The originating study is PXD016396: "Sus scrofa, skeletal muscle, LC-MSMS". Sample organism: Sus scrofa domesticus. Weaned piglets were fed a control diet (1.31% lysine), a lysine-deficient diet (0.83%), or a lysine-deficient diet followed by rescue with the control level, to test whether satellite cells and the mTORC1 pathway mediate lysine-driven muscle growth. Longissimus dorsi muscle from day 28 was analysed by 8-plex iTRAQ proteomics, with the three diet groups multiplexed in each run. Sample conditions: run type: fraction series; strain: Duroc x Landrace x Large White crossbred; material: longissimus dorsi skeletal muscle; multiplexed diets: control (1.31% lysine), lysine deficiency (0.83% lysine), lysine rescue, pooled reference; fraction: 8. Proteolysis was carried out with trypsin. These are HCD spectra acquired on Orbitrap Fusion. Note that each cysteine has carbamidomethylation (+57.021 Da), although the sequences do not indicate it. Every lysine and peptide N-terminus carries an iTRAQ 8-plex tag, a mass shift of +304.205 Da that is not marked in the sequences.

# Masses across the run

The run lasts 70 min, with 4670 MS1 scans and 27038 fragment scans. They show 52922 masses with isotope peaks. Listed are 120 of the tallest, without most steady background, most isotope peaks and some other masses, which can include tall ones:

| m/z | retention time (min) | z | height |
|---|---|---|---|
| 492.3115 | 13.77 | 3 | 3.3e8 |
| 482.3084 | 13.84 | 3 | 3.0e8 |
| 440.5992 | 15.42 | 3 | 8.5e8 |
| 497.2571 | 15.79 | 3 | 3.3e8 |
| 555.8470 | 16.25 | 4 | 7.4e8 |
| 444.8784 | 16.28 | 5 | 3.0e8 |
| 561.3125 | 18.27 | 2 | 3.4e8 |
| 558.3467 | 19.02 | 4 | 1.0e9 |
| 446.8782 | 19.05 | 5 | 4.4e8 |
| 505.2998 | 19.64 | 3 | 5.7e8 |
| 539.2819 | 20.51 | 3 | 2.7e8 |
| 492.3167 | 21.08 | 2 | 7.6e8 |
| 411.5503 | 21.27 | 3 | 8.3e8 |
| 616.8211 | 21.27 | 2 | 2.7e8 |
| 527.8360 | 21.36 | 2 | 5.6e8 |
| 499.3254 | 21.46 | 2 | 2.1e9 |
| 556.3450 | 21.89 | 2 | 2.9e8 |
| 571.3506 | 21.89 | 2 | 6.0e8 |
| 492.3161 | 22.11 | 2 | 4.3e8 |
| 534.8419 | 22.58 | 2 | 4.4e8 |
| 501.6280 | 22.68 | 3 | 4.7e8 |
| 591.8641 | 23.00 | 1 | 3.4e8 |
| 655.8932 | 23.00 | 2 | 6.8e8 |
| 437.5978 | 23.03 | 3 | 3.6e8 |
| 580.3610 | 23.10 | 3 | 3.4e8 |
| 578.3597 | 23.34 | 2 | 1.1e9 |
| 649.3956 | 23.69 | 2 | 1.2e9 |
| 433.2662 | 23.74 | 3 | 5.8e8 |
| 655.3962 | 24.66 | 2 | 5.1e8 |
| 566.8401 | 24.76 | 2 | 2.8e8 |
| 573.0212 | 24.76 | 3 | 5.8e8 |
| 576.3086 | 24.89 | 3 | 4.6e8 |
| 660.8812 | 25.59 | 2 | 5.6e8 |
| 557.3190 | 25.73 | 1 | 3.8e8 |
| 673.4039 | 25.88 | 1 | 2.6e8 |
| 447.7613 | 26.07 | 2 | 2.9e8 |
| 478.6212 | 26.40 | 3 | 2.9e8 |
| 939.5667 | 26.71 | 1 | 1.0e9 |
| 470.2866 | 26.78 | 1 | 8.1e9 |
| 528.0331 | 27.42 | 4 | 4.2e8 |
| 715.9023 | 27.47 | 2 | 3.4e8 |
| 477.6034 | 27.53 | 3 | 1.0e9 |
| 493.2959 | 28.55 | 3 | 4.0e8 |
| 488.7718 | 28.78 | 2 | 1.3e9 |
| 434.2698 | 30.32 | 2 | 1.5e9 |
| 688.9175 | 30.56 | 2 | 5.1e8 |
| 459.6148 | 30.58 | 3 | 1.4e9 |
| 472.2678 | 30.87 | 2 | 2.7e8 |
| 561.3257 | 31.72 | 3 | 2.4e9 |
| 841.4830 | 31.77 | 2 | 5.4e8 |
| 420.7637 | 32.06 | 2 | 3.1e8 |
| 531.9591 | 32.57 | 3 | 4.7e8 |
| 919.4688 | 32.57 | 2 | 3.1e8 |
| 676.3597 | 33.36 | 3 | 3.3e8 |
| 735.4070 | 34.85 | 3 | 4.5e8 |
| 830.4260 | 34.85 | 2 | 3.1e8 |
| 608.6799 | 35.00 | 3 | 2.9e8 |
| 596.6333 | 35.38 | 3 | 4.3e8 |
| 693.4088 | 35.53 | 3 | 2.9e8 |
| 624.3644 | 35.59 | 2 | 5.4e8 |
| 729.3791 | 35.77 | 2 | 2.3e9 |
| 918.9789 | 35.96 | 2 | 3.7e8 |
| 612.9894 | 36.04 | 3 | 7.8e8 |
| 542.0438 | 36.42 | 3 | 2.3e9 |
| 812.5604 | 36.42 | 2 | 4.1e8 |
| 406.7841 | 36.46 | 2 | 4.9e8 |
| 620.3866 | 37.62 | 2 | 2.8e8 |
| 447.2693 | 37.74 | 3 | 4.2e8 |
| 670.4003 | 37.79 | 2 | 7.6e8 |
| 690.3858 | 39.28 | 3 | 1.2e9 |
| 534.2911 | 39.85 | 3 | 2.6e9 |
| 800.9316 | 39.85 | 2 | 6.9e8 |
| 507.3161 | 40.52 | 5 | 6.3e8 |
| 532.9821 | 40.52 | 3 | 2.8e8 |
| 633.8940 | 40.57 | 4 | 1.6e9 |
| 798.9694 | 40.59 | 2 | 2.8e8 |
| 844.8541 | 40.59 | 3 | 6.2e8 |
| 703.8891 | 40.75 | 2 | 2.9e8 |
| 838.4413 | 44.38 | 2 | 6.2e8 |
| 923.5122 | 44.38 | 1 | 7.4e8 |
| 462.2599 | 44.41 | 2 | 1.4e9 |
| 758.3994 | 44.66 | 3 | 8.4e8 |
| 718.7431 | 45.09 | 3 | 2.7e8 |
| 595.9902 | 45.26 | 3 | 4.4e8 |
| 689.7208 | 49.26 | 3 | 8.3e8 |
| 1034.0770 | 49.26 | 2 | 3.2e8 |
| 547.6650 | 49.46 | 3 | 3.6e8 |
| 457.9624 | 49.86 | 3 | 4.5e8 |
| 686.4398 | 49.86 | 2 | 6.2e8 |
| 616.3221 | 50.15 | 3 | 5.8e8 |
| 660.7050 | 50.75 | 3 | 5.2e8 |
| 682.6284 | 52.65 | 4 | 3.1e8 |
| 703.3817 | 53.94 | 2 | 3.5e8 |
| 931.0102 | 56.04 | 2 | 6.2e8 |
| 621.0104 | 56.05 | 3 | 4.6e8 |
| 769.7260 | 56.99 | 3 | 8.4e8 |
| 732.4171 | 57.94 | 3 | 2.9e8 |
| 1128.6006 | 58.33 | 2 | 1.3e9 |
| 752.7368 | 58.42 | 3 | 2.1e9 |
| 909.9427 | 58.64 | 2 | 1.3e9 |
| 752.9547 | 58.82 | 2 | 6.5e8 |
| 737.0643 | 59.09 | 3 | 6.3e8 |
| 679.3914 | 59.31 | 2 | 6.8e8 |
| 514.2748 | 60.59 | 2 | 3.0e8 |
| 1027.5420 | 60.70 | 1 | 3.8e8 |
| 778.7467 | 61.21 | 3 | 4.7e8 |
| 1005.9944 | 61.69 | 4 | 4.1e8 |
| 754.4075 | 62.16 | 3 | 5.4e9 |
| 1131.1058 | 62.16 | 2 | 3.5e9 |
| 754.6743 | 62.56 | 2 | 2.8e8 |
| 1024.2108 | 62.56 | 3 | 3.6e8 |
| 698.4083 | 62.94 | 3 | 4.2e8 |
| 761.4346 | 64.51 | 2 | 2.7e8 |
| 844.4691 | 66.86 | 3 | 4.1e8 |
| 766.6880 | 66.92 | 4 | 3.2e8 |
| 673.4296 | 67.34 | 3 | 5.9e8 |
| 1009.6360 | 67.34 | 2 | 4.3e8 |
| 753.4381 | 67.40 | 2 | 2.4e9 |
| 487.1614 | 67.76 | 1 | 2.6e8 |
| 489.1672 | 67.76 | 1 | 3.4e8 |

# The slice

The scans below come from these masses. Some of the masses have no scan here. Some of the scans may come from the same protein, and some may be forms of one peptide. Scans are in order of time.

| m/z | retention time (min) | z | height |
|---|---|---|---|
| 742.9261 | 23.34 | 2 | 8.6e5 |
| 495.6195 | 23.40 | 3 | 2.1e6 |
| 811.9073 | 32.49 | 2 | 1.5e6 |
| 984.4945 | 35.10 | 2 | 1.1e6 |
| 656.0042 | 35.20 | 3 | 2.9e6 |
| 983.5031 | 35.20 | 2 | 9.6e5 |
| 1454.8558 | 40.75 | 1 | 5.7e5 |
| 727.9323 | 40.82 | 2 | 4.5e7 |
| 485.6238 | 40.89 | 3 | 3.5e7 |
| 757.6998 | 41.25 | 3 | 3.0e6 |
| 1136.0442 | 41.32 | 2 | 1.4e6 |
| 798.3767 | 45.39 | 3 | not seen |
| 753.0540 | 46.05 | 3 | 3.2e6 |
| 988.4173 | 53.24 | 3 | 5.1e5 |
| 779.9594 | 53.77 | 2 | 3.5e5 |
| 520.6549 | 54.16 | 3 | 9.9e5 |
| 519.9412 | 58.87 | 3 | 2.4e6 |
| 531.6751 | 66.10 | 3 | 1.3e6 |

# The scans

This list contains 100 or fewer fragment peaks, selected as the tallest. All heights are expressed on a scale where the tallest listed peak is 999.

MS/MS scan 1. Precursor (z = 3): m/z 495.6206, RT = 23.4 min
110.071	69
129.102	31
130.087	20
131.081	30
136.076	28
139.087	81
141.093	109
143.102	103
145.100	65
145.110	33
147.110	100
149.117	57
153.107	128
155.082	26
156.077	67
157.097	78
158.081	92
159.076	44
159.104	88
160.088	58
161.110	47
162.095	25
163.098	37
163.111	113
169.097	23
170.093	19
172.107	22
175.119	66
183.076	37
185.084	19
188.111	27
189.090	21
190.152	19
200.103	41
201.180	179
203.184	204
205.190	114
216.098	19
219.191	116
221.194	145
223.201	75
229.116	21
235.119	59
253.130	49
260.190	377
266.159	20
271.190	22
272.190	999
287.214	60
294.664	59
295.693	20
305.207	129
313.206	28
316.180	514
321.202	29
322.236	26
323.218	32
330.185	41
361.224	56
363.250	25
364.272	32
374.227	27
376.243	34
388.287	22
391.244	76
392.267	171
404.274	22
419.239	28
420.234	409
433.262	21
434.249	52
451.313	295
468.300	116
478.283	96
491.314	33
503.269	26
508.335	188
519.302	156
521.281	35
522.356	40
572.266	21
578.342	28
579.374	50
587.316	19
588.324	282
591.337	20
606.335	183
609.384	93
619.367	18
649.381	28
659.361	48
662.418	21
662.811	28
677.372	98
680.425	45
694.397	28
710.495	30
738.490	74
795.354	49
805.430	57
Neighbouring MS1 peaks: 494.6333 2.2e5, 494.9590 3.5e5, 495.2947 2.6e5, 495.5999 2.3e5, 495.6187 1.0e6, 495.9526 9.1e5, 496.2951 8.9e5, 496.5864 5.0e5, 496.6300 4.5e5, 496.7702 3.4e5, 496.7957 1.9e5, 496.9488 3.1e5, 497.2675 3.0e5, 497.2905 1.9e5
Assignments: 305.207 -> cleaved tag; 420.234 -> b1+; 451.313 -> y1+; 491.314 -> a2+; 508.335 -> y2+; 519.302 -> b2+; 578.342 -> a3+; 588.324 -> b3-H2O+; 606.335 -> b3+; 609.384 -> y3+; 649.381 -> a4+; 659.361 -> b4-H2O+; 662.418 -> y4-H2O+; 677.372 -> b4+; 680.425 -> y4+; 805.430 -> b5+
Peptide: DVSAQATGK
Probability: 99%

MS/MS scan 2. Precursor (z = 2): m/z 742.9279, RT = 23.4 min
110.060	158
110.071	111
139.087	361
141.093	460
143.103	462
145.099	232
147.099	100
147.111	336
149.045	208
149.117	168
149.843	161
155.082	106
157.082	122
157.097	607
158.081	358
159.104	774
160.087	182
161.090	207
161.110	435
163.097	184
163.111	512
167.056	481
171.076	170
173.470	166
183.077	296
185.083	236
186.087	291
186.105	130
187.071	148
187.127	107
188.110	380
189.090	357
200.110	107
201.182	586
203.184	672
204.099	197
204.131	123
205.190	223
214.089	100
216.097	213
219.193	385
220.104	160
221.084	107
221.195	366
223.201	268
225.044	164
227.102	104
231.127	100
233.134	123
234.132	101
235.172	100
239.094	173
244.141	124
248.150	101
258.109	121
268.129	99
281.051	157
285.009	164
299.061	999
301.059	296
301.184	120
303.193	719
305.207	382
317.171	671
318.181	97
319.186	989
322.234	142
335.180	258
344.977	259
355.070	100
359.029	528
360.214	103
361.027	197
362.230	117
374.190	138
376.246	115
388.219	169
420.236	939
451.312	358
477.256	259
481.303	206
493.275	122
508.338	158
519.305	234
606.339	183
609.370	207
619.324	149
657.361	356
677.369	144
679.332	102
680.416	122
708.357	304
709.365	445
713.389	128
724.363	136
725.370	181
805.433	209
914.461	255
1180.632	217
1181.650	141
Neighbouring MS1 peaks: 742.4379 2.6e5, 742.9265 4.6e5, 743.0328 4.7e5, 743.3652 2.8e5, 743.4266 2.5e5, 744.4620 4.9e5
The same neutral mass as scan 1, at another charge and at about the same time. Recurring here: that scan's b1+, b2+, b3+, b4+, b5+, y1+, y2+ and y4+.
Assignments: 420.236 -> b1+; 451.312 -> y1+; 508.338 -> y2+; 519.305 -> b2+; 606.339 -> b3+; 677.369 -> b4+; 680.416 -> y4+; 805.433 -> b5+
Peptide: DVSAQATGK
Probability: 90%

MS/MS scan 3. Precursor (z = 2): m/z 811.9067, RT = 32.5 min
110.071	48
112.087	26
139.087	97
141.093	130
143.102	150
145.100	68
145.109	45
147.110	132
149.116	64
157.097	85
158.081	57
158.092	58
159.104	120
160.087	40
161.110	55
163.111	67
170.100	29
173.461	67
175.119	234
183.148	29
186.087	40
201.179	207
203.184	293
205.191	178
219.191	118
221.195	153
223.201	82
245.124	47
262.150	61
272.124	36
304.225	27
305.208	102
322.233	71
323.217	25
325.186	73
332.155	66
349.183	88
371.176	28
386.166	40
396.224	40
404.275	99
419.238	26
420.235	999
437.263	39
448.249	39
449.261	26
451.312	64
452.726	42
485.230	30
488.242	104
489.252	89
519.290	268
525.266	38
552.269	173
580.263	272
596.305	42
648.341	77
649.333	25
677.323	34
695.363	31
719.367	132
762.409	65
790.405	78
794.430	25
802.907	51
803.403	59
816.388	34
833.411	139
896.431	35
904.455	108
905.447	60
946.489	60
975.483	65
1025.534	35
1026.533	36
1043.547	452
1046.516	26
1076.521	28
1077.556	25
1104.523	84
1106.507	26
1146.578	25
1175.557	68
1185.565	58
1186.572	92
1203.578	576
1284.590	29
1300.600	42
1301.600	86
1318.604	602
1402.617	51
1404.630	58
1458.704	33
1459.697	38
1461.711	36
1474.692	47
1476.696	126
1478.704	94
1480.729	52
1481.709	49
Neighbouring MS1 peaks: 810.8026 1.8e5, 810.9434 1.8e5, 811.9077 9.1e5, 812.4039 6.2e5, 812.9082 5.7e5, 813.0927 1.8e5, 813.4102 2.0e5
Assignments: 112.087 -> imm R-NH3; 158.092 -> y1-NH3+; 175.119 -> y1+; 186.087 -> internal NA; 245.124 -> y2-NH3+; 262.150 -> y2+; 272.124 -> internal AEA; 325.186 -> internal PLN; 332.155 -> y3-NH3+; 349.183 -> y3+; 371.176 -> internal CPL; 386.166 -> internal NAEA; 396.224 -> internal PLNA; 420.235 -> b1+; 448.249 -> y4+; 519.290 -> y5+; 525.266 -> internal PLNAE; 552.269 -> a2+; 580.263 -> b2+; 596.305 -> internal PLNAEA; 648.341 -> y6+; 649.333 -> a3+; 677.323 -> b3+; 719.367 -> y7+; 762.409 -> a4+; 790.405 -> b4+; 802.907 -> precursor-H2O++; 803.403 -> precursor-NH3++; 816.388 -> y8-NH3+; 833.411 -> y8+; 904.455 -> b5+; 946.489 -> y9+; 975.483 -> b6+; 1025.534 -> y10-H2O+; 1026.533 -> y10-NH3+; 1043.547 -> y10+; 1104.523 -> b7+; 1175.557 -> b8+; 1185.565 -> y11-H2O+; 1186.572 -> y11-NH3+; 1203.578 -> y11+
Peptide: DCPLNAEAVSSR
Probability: 99%

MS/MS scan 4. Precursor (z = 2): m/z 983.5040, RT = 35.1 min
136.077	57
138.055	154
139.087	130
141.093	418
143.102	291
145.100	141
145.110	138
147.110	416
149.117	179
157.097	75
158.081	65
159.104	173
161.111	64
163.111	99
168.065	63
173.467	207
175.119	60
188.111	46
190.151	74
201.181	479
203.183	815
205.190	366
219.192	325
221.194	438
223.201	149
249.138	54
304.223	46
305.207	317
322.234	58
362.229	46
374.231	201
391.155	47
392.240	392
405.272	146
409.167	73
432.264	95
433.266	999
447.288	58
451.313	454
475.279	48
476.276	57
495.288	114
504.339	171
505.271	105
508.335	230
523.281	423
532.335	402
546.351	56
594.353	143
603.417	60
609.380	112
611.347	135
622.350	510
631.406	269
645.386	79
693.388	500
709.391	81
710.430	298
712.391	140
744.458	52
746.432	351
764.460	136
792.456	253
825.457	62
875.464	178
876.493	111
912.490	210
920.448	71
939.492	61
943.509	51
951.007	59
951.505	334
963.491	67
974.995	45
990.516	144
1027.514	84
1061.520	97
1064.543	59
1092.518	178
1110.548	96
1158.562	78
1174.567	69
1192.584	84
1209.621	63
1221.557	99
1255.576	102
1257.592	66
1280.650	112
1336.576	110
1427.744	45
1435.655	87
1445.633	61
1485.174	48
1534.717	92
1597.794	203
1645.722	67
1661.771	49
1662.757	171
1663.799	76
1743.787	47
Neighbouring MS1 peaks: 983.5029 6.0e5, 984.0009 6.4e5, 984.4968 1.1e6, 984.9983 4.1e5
Assignments: 392.240 -> b1+; 451.313 -> y1+; 495.288 -> a2+; 505.271 -> b2-H2O+; 508.335 -> y2+; 523.281 -> b2+; 594.353 -> a3+; 609.380 -> y3+; 622.350 -> b3+; 693.388 -> b4+; 710.430 -> y4+; 764.460 -> a5+; 792.456 -> b5+; 825.457 -> y5+; 912.490 -> y6+; 939.492 -> b6+; 951.505 -> precursor-CH4SO++; 974.995 -> precursor-NH3++; 990.516 -> b7-CH4SO+; 1027.514 -> y7+; 1110.548 -> y8-CH4SO+; 1209.621 -> y9-CH4SO+; 1280.650 -> y10-CH4SO+
Peptide: SMVAVM[Oxidation]DSDTTGK
Probability: 99%

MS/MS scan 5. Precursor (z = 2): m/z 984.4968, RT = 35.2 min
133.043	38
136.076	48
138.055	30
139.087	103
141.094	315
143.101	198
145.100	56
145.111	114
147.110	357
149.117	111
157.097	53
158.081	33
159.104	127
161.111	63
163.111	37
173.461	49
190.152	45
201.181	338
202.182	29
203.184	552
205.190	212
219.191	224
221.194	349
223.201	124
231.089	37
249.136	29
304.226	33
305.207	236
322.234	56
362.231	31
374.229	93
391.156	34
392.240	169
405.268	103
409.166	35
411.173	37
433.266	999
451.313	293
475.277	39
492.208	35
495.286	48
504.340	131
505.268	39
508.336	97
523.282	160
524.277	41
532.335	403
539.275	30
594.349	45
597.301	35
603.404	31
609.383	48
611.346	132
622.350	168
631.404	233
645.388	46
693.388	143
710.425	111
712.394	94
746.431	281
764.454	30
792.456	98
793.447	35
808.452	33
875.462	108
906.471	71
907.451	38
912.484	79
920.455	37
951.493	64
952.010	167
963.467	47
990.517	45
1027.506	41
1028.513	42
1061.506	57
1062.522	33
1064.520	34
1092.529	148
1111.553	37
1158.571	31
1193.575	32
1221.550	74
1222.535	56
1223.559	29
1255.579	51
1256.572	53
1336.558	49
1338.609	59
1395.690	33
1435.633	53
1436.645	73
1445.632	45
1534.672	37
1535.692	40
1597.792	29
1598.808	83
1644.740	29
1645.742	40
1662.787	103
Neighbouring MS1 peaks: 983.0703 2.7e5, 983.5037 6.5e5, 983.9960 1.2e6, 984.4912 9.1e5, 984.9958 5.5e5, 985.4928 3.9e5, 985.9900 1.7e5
Assignments: 392.240 -> b1+; 451.313 -> y1+; 495.286 -> a2+; 505.268 -> b2-H2O+; 508.336 -> y2+; 523.282 -> b2+; 594.349 -> a3+; 609.383 -> y3+; 622.350 -> b3+; 693.388 -> b4+; 710.425 -> y4+; 764.454 -> a5+; 792.456 -> b5+; 912.484 -> y6+; 990.517 -> b7-CH4SO+; 1027.506 -> y7+; 1028.513 -> y7+ 13C; 1256.572 -> b9+
Peptide: SMVAVM[Oxidation]DSDTTGK at M+2
Probability: 85%
Other contenders: something unlisted, 15%

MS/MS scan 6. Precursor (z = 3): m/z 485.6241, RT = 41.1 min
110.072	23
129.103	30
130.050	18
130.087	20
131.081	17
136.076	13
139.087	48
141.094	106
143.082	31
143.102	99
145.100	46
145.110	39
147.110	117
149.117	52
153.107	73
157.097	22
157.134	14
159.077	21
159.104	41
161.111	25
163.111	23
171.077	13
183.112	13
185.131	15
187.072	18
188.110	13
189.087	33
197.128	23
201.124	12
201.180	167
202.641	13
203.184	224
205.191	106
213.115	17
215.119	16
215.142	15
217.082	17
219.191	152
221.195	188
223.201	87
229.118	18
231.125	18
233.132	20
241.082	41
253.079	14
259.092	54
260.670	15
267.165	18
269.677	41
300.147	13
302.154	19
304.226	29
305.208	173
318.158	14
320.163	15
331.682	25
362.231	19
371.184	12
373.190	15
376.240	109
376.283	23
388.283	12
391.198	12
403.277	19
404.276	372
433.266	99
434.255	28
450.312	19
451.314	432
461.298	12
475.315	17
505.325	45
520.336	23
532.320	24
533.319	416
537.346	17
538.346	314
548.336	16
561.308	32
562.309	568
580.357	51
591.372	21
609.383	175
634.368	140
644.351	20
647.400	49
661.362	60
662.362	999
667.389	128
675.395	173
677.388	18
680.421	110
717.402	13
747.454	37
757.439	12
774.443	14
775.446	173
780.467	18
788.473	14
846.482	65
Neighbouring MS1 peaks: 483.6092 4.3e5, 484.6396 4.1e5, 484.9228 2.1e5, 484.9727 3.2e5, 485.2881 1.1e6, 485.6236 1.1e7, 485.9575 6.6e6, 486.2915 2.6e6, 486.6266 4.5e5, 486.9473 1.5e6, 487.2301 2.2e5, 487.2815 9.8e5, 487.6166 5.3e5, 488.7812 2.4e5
Assignments: 143.082 -> internal AA; 241.082 -> internal EE-H2O; 259.092 -> internal EE; 260.670 -> y2-H2O++; 269.677 -> y2++; 305.208 -> cleaved tag; 376.283 -> a1+; 404.276 -> b1+; 451.314 -> y1+; 505.325 -> a2+; 520.336 -> y2-H2O+; 533.319 -> b2+; 538.346 -> y2+; 591.372 -> y3-H2O+; 609.383 -> y3+; 634.368 -> a3+; 644.351 -> b3-H2O+; 662.362 -> b3+; 680.421 -> y4+; 747.454 -> a4+; 757.439 -> b4-H2O+; 775.446 -> b4+; 846.482 -> b5+
Peptide: VEEIAASK
Probability: 99%

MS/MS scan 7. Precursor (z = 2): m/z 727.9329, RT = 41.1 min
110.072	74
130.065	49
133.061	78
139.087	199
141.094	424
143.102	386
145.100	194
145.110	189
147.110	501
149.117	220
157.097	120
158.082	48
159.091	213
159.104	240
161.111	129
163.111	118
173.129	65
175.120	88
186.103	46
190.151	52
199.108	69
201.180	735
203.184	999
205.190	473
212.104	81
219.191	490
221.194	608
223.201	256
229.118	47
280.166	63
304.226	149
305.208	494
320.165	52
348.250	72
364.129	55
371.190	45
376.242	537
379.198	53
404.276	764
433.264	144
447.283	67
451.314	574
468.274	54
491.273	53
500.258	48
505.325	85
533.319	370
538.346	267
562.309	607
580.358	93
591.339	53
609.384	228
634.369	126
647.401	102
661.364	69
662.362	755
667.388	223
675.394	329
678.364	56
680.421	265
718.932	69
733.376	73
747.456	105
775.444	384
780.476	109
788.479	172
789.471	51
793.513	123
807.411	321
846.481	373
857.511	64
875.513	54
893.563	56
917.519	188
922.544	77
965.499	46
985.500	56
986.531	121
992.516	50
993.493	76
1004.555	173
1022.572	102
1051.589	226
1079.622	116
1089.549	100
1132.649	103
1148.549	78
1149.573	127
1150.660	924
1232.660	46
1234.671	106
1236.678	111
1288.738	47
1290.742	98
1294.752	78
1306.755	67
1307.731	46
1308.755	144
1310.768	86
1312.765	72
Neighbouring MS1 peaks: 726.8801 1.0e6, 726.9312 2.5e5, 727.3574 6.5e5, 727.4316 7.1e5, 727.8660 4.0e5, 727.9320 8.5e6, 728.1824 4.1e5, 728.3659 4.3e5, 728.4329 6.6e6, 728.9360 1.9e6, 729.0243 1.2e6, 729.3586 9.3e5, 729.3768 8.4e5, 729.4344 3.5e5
Same neutral mass as scan 6, in a different charge state and at about the same time. The peaks in common include that scan's b2+, b3+, b4+, b5+, y1+, y2+, y3+ and y4+.
Assignments: 305.208 -> cleaved tag; 404.276 -> b1+; 451.314 -> y1+; 505.325 -> a2+; 533.319 -> b2+; 538.346 -> y2+; 609.384 -> y3+; 634.369 -> a3+; 662.362 -> b3+; 680.421 -> y4+; 718.932 -> precursor-H2O++; 775.444 -> b4+; 793.513 -> y5+; 846.481 -> b5+; 917.519 -> b6+; 922.544 -> y6+; 986.531 -> b7-H2O+; 1004.555 -> b7+; 1051.589 -> y7+
Peptide: VEEIAASK
Probability: 99%
Another precursor seems to contribute: AGEILSEK (2+, m/z 727.93): 562.309 -> b3+; 580.358 -> y2+; 667.388 -> y3+; 675.394 -> b4+; 780.476 -> y4+; 788.479 -> b5+; 875.513 -> b6+; 1079.622 -> y7+

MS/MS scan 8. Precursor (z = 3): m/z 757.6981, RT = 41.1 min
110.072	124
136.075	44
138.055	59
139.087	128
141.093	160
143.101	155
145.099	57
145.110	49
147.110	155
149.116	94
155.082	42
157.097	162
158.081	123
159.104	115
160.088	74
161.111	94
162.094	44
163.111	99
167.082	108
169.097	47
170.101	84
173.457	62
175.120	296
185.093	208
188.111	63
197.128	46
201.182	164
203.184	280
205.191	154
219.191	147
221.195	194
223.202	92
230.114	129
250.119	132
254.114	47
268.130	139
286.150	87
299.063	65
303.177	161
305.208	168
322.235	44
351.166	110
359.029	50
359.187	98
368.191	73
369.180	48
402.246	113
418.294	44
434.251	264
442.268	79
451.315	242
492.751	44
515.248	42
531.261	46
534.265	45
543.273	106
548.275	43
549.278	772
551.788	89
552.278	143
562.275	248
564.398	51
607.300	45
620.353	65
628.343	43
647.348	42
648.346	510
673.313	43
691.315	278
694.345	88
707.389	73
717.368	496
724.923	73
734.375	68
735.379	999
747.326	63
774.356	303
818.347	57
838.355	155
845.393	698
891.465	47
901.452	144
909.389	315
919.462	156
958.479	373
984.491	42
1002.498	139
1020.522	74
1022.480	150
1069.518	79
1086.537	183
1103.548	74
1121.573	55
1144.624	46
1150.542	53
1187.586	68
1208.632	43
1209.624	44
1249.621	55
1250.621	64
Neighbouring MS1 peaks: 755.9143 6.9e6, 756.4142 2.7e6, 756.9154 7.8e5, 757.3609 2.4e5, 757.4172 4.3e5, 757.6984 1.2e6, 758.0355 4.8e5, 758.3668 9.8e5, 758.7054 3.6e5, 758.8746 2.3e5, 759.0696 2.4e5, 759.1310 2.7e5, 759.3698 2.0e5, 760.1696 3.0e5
Assignments: 157.097 -> internal SP-CO; 167.082 -> internal SP-H2O; 175.120 -> y1+; 185.093 -> internal SP; 230.114 -> internal TQ; 286.150 -> y2-NH3+; 303.177 -> y2+; 402.246 -> y3+; 434.251 -> b1+; 515.248 -> internal PSTTQ; 549.278 -> b2+; 562.275 -> y4+; 620.353 -> a3+; 648.346 -> b3+; 673.313 -> y5-H2O+; 691.315 -> y5+; 707.389 -> a4+; 717.368 -> b4-H2O+; 735.379 -> b4+; 774.356 -> y6-CH4SO+; 838.355 -> y6+; 845.393 -> y7-CH4SO+; 901.452 -> b6-H2O+; 909.389 -> y7+; 919.462 -> b6+; 958.479 -> y8-CH4SO+; 1002.498 -> b7-H2O+; 1020.522 -> b7+; 1022.480 -> y8+; 1086.537 -> y9-CH4SO+; 1103.548 -> b8-H2O+; 1121.573 -> b8+; 1150.542 -> y9+; 1187.586 -> y10-CH4SO+; 1249.621 -> b9+; 1250.621 -> b9+ 13C
Peptide: EDVSPSTTQLAM[Oxidation]ECVQR
Probability: 99%

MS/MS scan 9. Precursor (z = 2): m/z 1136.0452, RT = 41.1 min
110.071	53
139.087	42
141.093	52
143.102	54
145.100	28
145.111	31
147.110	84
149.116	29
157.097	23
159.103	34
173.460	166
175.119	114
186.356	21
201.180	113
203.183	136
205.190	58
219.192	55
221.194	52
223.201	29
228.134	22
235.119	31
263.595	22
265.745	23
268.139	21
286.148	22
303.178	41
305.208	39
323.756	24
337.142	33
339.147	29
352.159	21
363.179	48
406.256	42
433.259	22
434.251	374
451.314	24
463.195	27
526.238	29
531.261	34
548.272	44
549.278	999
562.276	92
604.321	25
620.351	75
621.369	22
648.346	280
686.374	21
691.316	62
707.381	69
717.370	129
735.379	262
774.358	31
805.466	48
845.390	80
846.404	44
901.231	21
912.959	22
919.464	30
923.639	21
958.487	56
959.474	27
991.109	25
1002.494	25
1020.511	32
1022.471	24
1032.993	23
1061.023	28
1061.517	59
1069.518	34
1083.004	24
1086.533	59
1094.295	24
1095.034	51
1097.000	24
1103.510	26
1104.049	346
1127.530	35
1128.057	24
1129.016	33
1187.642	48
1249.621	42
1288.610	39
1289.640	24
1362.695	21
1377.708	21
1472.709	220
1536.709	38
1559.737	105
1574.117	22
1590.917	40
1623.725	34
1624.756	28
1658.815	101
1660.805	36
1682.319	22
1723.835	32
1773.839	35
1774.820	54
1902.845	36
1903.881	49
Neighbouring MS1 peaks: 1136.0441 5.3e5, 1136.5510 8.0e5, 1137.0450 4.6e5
The same neutral mass as scan 8, in a different charge state and at about the same time. Recurring here: that scan's b6+, b7+, b9+, y1+, y2+, y4+, y5+ and y8+.
Assignments: 175.119 -> y1+; 228.134 -> internal VQ; 286.148 -> y2-NH3+; 303.178 -> y2+; 406.256 -> a1+; 434.251 -> b1+; 531.261 -> b2-H2O+; 549.278 -> b2+; 562.276 -> y4+; 620.351 -> a3+; 648.346 -> b3+; 691.316 -> y5+; 707.381 -> a4+; 717.370 -> b4-H2O+; 735.379 -> b4+; 774.358 -> y6-CH4SO+; 845.390 -> y7-CH4SO+; 919.464 -> b6+; 1002.494 -> b7-H2O+; 1020.511 -> b7+; 1022.471 -> y8+; 1086.533 -> y9-CH4SO+; 1104.049 -> precursor-CH4SO++; 1127.530 -> precursor-NH3++; 1249.621 -> b9+; 1362.695 -> b10+; 1472.709 -> y13-CH4SO+; 1536.709 -> y13+; 1559.737 -> y14-CH4SO+; 1623.725 -> y14+; 1658.815 -> y15-CH4SO+; 1773.839 -> y16-CH4SO+
Peptide: EDVSPSTTQLAM[Oxidation]ECVQR
Probability: 98%

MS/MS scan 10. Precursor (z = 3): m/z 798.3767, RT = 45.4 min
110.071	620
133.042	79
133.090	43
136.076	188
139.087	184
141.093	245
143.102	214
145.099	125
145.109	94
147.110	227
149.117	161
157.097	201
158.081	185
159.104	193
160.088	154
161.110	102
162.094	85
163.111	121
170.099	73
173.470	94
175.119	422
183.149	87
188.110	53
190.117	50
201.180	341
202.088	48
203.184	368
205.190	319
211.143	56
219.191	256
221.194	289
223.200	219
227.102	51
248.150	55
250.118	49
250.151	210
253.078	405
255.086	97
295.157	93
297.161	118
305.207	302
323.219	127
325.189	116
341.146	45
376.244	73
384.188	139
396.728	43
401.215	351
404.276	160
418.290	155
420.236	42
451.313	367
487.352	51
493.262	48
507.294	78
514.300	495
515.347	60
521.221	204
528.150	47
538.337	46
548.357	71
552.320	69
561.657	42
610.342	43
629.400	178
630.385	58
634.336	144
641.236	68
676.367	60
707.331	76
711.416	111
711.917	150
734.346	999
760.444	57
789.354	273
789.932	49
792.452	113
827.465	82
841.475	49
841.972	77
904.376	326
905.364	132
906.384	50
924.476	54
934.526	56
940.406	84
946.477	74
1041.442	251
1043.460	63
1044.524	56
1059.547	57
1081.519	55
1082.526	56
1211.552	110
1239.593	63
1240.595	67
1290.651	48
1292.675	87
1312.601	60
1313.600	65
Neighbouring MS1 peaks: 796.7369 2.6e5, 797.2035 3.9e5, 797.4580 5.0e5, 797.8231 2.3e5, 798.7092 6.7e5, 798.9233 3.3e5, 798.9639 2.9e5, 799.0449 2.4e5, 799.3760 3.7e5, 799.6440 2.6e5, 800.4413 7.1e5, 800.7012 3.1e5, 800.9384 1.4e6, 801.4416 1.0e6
Assignments: 110.071 -> imm H; 133.042 -> imm C(cam); 136.076 -> imm Y; 175.119 -> y1+; 384.188 -> y3-NH3+; 401.215 -> y3+; 487.352 -> a2+; 514.300 -> y4+; 515.347 -> b2+; 521.221 -> y8++; 528.150 -> internal HDCD; 629.400 -> b3+; 789.354 -> y6+; 792.452 -> b4+; 904.376 -> y7+; 940.406 -> b13++; 1041.442 -> y8+; 1081.519 -> b6+; 1082.526 -> b6+ 13C; 1211.552 -> y10+; 1239.593 -> b8+; 1240.595 -> b8+ 13C; 1312.601 -> y11+; 1313.600 -> y11+ 13C
Peptide: PINYCETGLHDCDIPER
Probability: 99%

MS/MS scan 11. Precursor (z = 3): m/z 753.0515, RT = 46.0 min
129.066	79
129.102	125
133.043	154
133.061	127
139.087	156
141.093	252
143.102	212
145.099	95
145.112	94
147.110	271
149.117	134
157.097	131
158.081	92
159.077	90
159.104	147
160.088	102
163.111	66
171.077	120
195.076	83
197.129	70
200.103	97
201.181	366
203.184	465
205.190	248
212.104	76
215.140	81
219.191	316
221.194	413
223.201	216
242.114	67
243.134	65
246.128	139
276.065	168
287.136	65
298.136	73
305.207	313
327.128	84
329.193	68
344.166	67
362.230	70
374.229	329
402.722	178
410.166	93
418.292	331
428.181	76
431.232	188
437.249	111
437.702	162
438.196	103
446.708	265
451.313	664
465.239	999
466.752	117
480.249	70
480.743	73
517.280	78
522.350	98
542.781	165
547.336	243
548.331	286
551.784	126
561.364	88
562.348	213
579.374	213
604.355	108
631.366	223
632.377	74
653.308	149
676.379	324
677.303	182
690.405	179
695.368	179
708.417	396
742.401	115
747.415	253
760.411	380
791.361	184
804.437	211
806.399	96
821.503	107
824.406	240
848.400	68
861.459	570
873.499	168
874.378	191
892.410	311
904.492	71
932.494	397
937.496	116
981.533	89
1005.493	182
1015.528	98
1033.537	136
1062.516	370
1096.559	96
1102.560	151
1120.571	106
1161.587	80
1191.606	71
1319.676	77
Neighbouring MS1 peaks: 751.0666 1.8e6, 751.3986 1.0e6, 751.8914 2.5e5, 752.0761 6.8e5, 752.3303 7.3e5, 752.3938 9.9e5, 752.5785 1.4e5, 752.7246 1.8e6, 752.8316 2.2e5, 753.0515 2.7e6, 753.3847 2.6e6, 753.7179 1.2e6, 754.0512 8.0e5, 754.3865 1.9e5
Assignments: 133.043 -> imm C(cam); 327.128 -> internal PDN; 437.249 -> a1+; 451.313 -> y1+; 465.239 -> b1+; 561.364 -> y2-H2O+; 562.348 -> y2-NH3+; 579.374 -> y2+; 690.405 -> y3-H2O+; 708.417 -> y3+; 791.361 -> b4+; 821.503 -> y4+; 892.410 -> b5+; 981.533 -> y5+; 1005.493 -> b6+; 1062.516 -> b7+; 1096.559 -> y6+; 1161.587 -> b8+
Peptide: CPDNTLGVDCIEQK
Probability: 99%

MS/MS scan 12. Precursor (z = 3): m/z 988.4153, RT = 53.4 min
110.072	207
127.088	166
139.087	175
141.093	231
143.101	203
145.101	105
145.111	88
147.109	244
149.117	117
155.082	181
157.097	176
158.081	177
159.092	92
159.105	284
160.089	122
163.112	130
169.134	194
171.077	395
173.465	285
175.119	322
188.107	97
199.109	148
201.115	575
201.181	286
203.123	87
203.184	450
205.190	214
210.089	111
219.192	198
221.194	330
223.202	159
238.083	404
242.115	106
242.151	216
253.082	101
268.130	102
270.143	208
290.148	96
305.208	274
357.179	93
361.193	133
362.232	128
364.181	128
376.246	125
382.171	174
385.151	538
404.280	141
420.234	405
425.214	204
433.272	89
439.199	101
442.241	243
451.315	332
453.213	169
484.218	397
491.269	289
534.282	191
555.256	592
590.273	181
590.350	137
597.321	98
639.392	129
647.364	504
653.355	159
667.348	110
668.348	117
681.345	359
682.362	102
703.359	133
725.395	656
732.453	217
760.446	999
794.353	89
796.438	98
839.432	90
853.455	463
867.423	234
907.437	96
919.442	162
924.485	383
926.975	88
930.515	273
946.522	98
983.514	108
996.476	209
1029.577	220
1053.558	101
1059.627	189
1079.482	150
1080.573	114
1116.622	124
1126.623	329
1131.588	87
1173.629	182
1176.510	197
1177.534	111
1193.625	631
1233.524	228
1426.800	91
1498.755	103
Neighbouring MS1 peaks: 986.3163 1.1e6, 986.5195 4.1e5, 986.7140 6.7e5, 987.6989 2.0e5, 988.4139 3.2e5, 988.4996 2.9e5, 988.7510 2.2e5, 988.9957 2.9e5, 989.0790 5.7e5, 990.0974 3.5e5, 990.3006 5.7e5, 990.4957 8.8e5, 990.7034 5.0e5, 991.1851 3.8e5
Assignments: 110.072 -> imm H; 159.092 -> imm W; 175.119 -> y1+; 290.148 -> y2+; 420.234 -> b1+; 453.213 -> y3+; 534.282 -> b2+; 590.273 -> y4+; 653.355 -> a3+; 681.345 -> b3+; 703.359 -> y5+; 839.432 -> a4+; 867.423 -> b4+; 919.442 -> y7+; 996.476 -> b5+; 1176.510 -> y9+; 1233.524 -> y10+
Peptide: DNFWEM[Oxidation]GDTGPCGPCSEIHYDR
Probability: 99%

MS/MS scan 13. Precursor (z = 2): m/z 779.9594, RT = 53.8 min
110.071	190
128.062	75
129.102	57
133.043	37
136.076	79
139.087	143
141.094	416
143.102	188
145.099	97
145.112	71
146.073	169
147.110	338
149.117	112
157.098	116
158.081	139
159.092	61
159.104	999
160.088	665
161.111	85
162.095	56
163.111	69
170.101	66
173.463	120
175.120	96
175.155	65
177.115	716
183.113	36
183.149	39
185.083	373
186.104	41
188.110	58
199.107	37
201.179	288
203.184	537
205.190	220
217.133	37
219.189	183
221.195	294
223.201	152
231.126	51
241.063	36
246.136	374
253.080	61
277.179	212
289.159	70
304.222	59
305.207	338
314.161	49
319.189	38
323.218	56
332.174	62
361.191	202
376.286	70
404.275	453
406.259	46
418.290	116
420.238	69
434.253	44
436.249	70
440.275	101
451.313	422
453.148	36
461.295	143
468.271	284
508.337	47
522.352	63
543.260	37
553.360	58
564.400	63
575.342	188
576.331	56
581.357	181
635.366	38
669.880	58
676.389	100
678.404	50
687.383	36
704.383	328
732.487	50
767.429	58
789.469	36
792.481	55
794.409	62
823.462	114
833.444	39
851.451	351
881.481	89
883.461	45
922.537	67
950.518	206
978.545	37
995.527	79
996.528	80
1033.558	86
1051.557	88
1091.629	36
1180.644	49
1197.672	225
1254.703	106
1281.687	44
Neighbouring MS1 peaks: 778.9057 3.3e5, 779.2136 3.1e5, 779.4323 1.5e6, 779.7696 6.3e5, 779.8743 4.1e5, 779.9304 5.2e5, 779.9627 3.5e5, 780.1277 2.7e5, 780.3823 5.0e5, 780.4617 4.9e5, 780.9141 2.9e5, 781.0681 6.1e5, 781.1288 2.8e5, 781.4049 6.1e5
Assignments: 136.076 -> imm Y; 159.092 -> imm W; 440.275 -> a1+; 451.313 -> y1+; 468.271 -> b1+; 553.360 -> a2+; 564.400 -> y2+; 581.357 -> b2+; 767.429 -> b3+; 792.481 -> y4+; 881.481 -> b4+; 978.545 -> y5+; 995.527 -> b5+; 996.528 -> b5+ 13C; 1091.629 -> y6+
Peptide: YLWNNIK
Probability: 90%

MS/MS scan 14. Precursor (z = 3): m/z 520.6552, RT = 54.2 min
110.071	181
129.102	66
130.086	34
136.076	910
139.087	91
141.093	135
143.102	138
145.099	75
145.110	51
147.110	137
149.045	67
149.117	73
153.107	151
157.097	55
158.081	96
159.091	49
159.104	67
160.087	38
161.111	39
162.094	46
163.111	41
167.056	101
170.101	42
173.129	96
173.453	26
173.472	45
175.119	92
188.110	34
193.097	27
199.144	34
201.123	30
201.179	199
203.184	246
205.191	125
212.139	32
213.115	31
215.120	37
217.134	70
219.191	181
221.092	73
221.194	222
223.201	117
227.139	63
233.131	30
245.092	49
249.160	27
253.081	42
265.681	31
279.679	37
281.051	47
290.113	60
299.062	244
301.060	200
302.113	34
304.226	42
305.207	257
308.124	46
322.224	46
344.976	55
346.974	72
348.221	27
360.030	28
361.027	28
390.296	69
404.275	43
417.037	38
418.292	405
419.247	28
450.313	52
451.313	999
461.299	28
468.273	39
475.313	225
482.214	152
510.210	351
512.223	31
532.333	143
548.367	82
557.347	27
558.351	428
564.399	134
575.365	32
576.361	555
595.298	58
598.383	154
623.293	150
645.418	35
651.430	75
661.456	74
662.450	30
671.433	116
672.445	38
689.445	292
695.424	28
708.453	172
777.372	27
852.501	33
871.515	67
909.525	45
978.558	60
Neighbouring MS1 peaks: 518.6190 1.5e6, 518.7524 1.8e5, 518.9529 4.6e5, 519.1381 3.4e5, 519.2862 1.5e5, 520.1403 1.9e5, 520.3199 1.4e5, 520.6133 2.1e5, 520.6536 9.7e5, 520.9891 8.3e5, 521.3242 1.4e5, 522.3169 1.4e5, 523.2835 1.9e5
Assignments: 136.076 -> imm Y; 173.129 -> internal SL-CO; 193.097 -> internal YG-CO; 201.123 -> internal SL; 221.092 -> internal YG; 290.113 -> internal YGS-H2O; 305.207 -> cleaved tag; 308.124 -> internal YGS; 390.296 -> a1+; 418.292 -> b1+; 451.313 -> y1+; 475.313 -> b2+; 548.367 -> a3+; 558.351 -> b3-H2O+; 564.399 -> y2+; 576.361 -> b3+; 651.430 -> y3+; 671.433 -> b4-H2O+; 689.445 -> b4+; 708.453 -> y4+; 852.501 -> b5+; 871.515 -> y5+; 909.525 -> b6+; 978.558 -> b7-H2O+
Peptide: IGTIYGSLK
Probability: 99%

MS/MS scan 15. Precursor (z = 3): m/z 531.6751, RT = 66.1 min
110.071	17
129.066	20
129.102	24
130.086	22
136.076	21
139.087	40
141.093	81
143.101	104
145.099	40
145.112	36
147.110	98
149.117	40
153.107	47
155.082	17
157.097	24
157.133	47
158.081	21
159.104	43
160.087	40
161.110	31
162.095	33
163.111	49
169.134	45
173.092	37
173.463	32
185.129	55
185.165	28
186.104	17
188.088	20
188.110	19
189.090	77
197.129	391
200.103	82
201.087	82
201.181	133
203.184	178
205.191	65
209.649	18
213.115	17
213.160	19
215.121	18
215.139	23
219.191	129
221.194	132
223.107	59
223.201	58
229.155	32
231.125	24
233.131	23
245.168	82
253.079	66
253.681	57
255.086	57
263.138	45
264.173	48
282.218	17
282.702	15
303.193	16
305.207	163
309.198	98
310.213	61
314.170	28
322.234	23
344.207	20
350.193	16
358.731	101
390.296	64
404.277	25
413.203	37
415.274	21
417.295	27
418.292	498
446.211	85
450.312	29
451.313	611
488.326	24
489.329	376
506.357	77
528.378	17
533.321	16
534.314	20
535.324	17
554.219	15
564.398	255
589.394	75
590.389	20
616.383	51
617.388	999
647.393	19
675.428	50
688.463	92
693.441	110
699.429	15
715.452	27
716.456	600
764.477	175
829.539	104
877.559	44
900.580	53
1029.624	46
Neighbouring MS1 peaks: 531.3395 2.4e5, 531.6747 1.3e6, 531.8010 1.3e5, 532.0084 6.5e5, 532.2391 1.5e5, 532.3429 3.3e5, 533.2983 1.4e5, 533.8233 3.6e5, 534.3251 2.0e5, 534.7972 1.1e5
Assignments: 173.092 -> internal AE-CO; 185.165 -> internal VL-CO; 200.103 -> internal AQ; 201.087 -> internal AE; 213.160 -> internal VL; 282.702 -> y2++; 314.170 -> internal LAE; 390.296 -> a1+; 418.292 -> b1+; 451.313 -> y1+; 489.329 -> b2+; 564.398 -> y2+; 589.394 -> a3+; 617.388 -> b3+; 675.428 -> y3-H2O+; 688.463 -> a4+; 693.441 -> y3+; 699.429 -> b4-NH3+; 716.456 -> b4+; 764.477 -> y4+; 829.539 -> b5+; 877.559 -> y5+; 900.580 -> b6+; 1029.624 -> b7+
Peptide: IAQVLAELK
Probability: 99%

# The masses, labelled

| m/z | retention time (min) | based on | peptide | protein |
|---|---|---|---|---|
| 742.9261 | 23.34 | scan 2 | DVSAQATGK | AARS |
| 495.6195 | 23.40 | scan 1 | DVSAQATGK | AARS |
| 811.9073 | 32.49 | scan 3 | DCPLNAEAVSSR | AP1B1 |
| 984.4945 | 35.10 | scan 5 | SMVAVM[Oxidation]DSDTTGK at M+2 | CAPNS1 |
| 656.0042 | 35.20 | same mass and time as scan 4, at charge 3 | SMVAVM[Oxidation]DSDTTGK | CAPNS1 |
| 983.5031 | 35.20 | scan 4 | SMVAVM[Oxidation]DSDTTGK | CAPNS1 |
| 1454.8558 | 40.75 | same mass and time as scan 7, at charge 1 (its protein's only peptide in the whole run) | VEEIAASK | RPL18A (rests on one peptide) |
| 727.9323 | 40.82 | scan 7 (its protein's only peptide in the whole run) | VEEIAASK | RPL18A (rests on one peptide) |
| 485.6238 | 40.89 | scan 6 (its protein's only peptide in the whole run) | VEEIAASK | RPL18A (rests on one peptide) |
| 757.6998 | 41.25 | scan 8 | EDVSPSTTQLAM[Oxidation]ECVQR | NID1 |
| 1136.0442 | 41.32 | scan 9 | EDVSPSTTQLAM[Oxidation]ECVQR | NID1 |
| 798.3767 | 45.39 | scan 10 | PINYCETGLHDCDIPER | NID1 |
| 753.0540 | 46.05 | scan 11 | CPDNTLGVDCIEQK | NID1 |
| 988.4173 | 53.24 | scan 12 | DNFWEM[Oxidation]GDTGPCGPCSEIHYDR | AARS |
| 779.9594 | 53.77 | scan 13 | YLWNNIK | CAPNS1 |
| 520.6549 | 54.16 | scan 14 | IGTIYGSLK | AARS |
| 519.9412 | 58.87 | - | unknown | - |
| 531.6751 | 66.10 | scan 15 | IAQVLAELK | AP1B1 |

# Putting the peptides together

- Scans 1, 2, 12 and 14: 3 peptides of Alanine--tRNA ligase (AARS, A0A4X1ST55). These scans cover residues 253-274, 656-664 and 1015-1023 of its 1048 residues.
- Scans 3 and 15: 2 peptides of Adaptor related protein complex 1 subunit beta 1 (AP1B1, A0A4X1VDS8). These scans cover residues 351-359 and 858-869 of its 997 residues.
- Scans 4, 5 and 13: 2 peptides of Calpain small subunit 1 (CAPNS1, P04574). These scans cover residues 144-156 and 164-170 of its 266 residues.
- Scans 8, 9, 10 and 11: 3 peptides of Nidogen-1 (NID1, F1RGY5). These scans cover residues 124-140, 755-771 and 1296-1309 of its 1309 residues.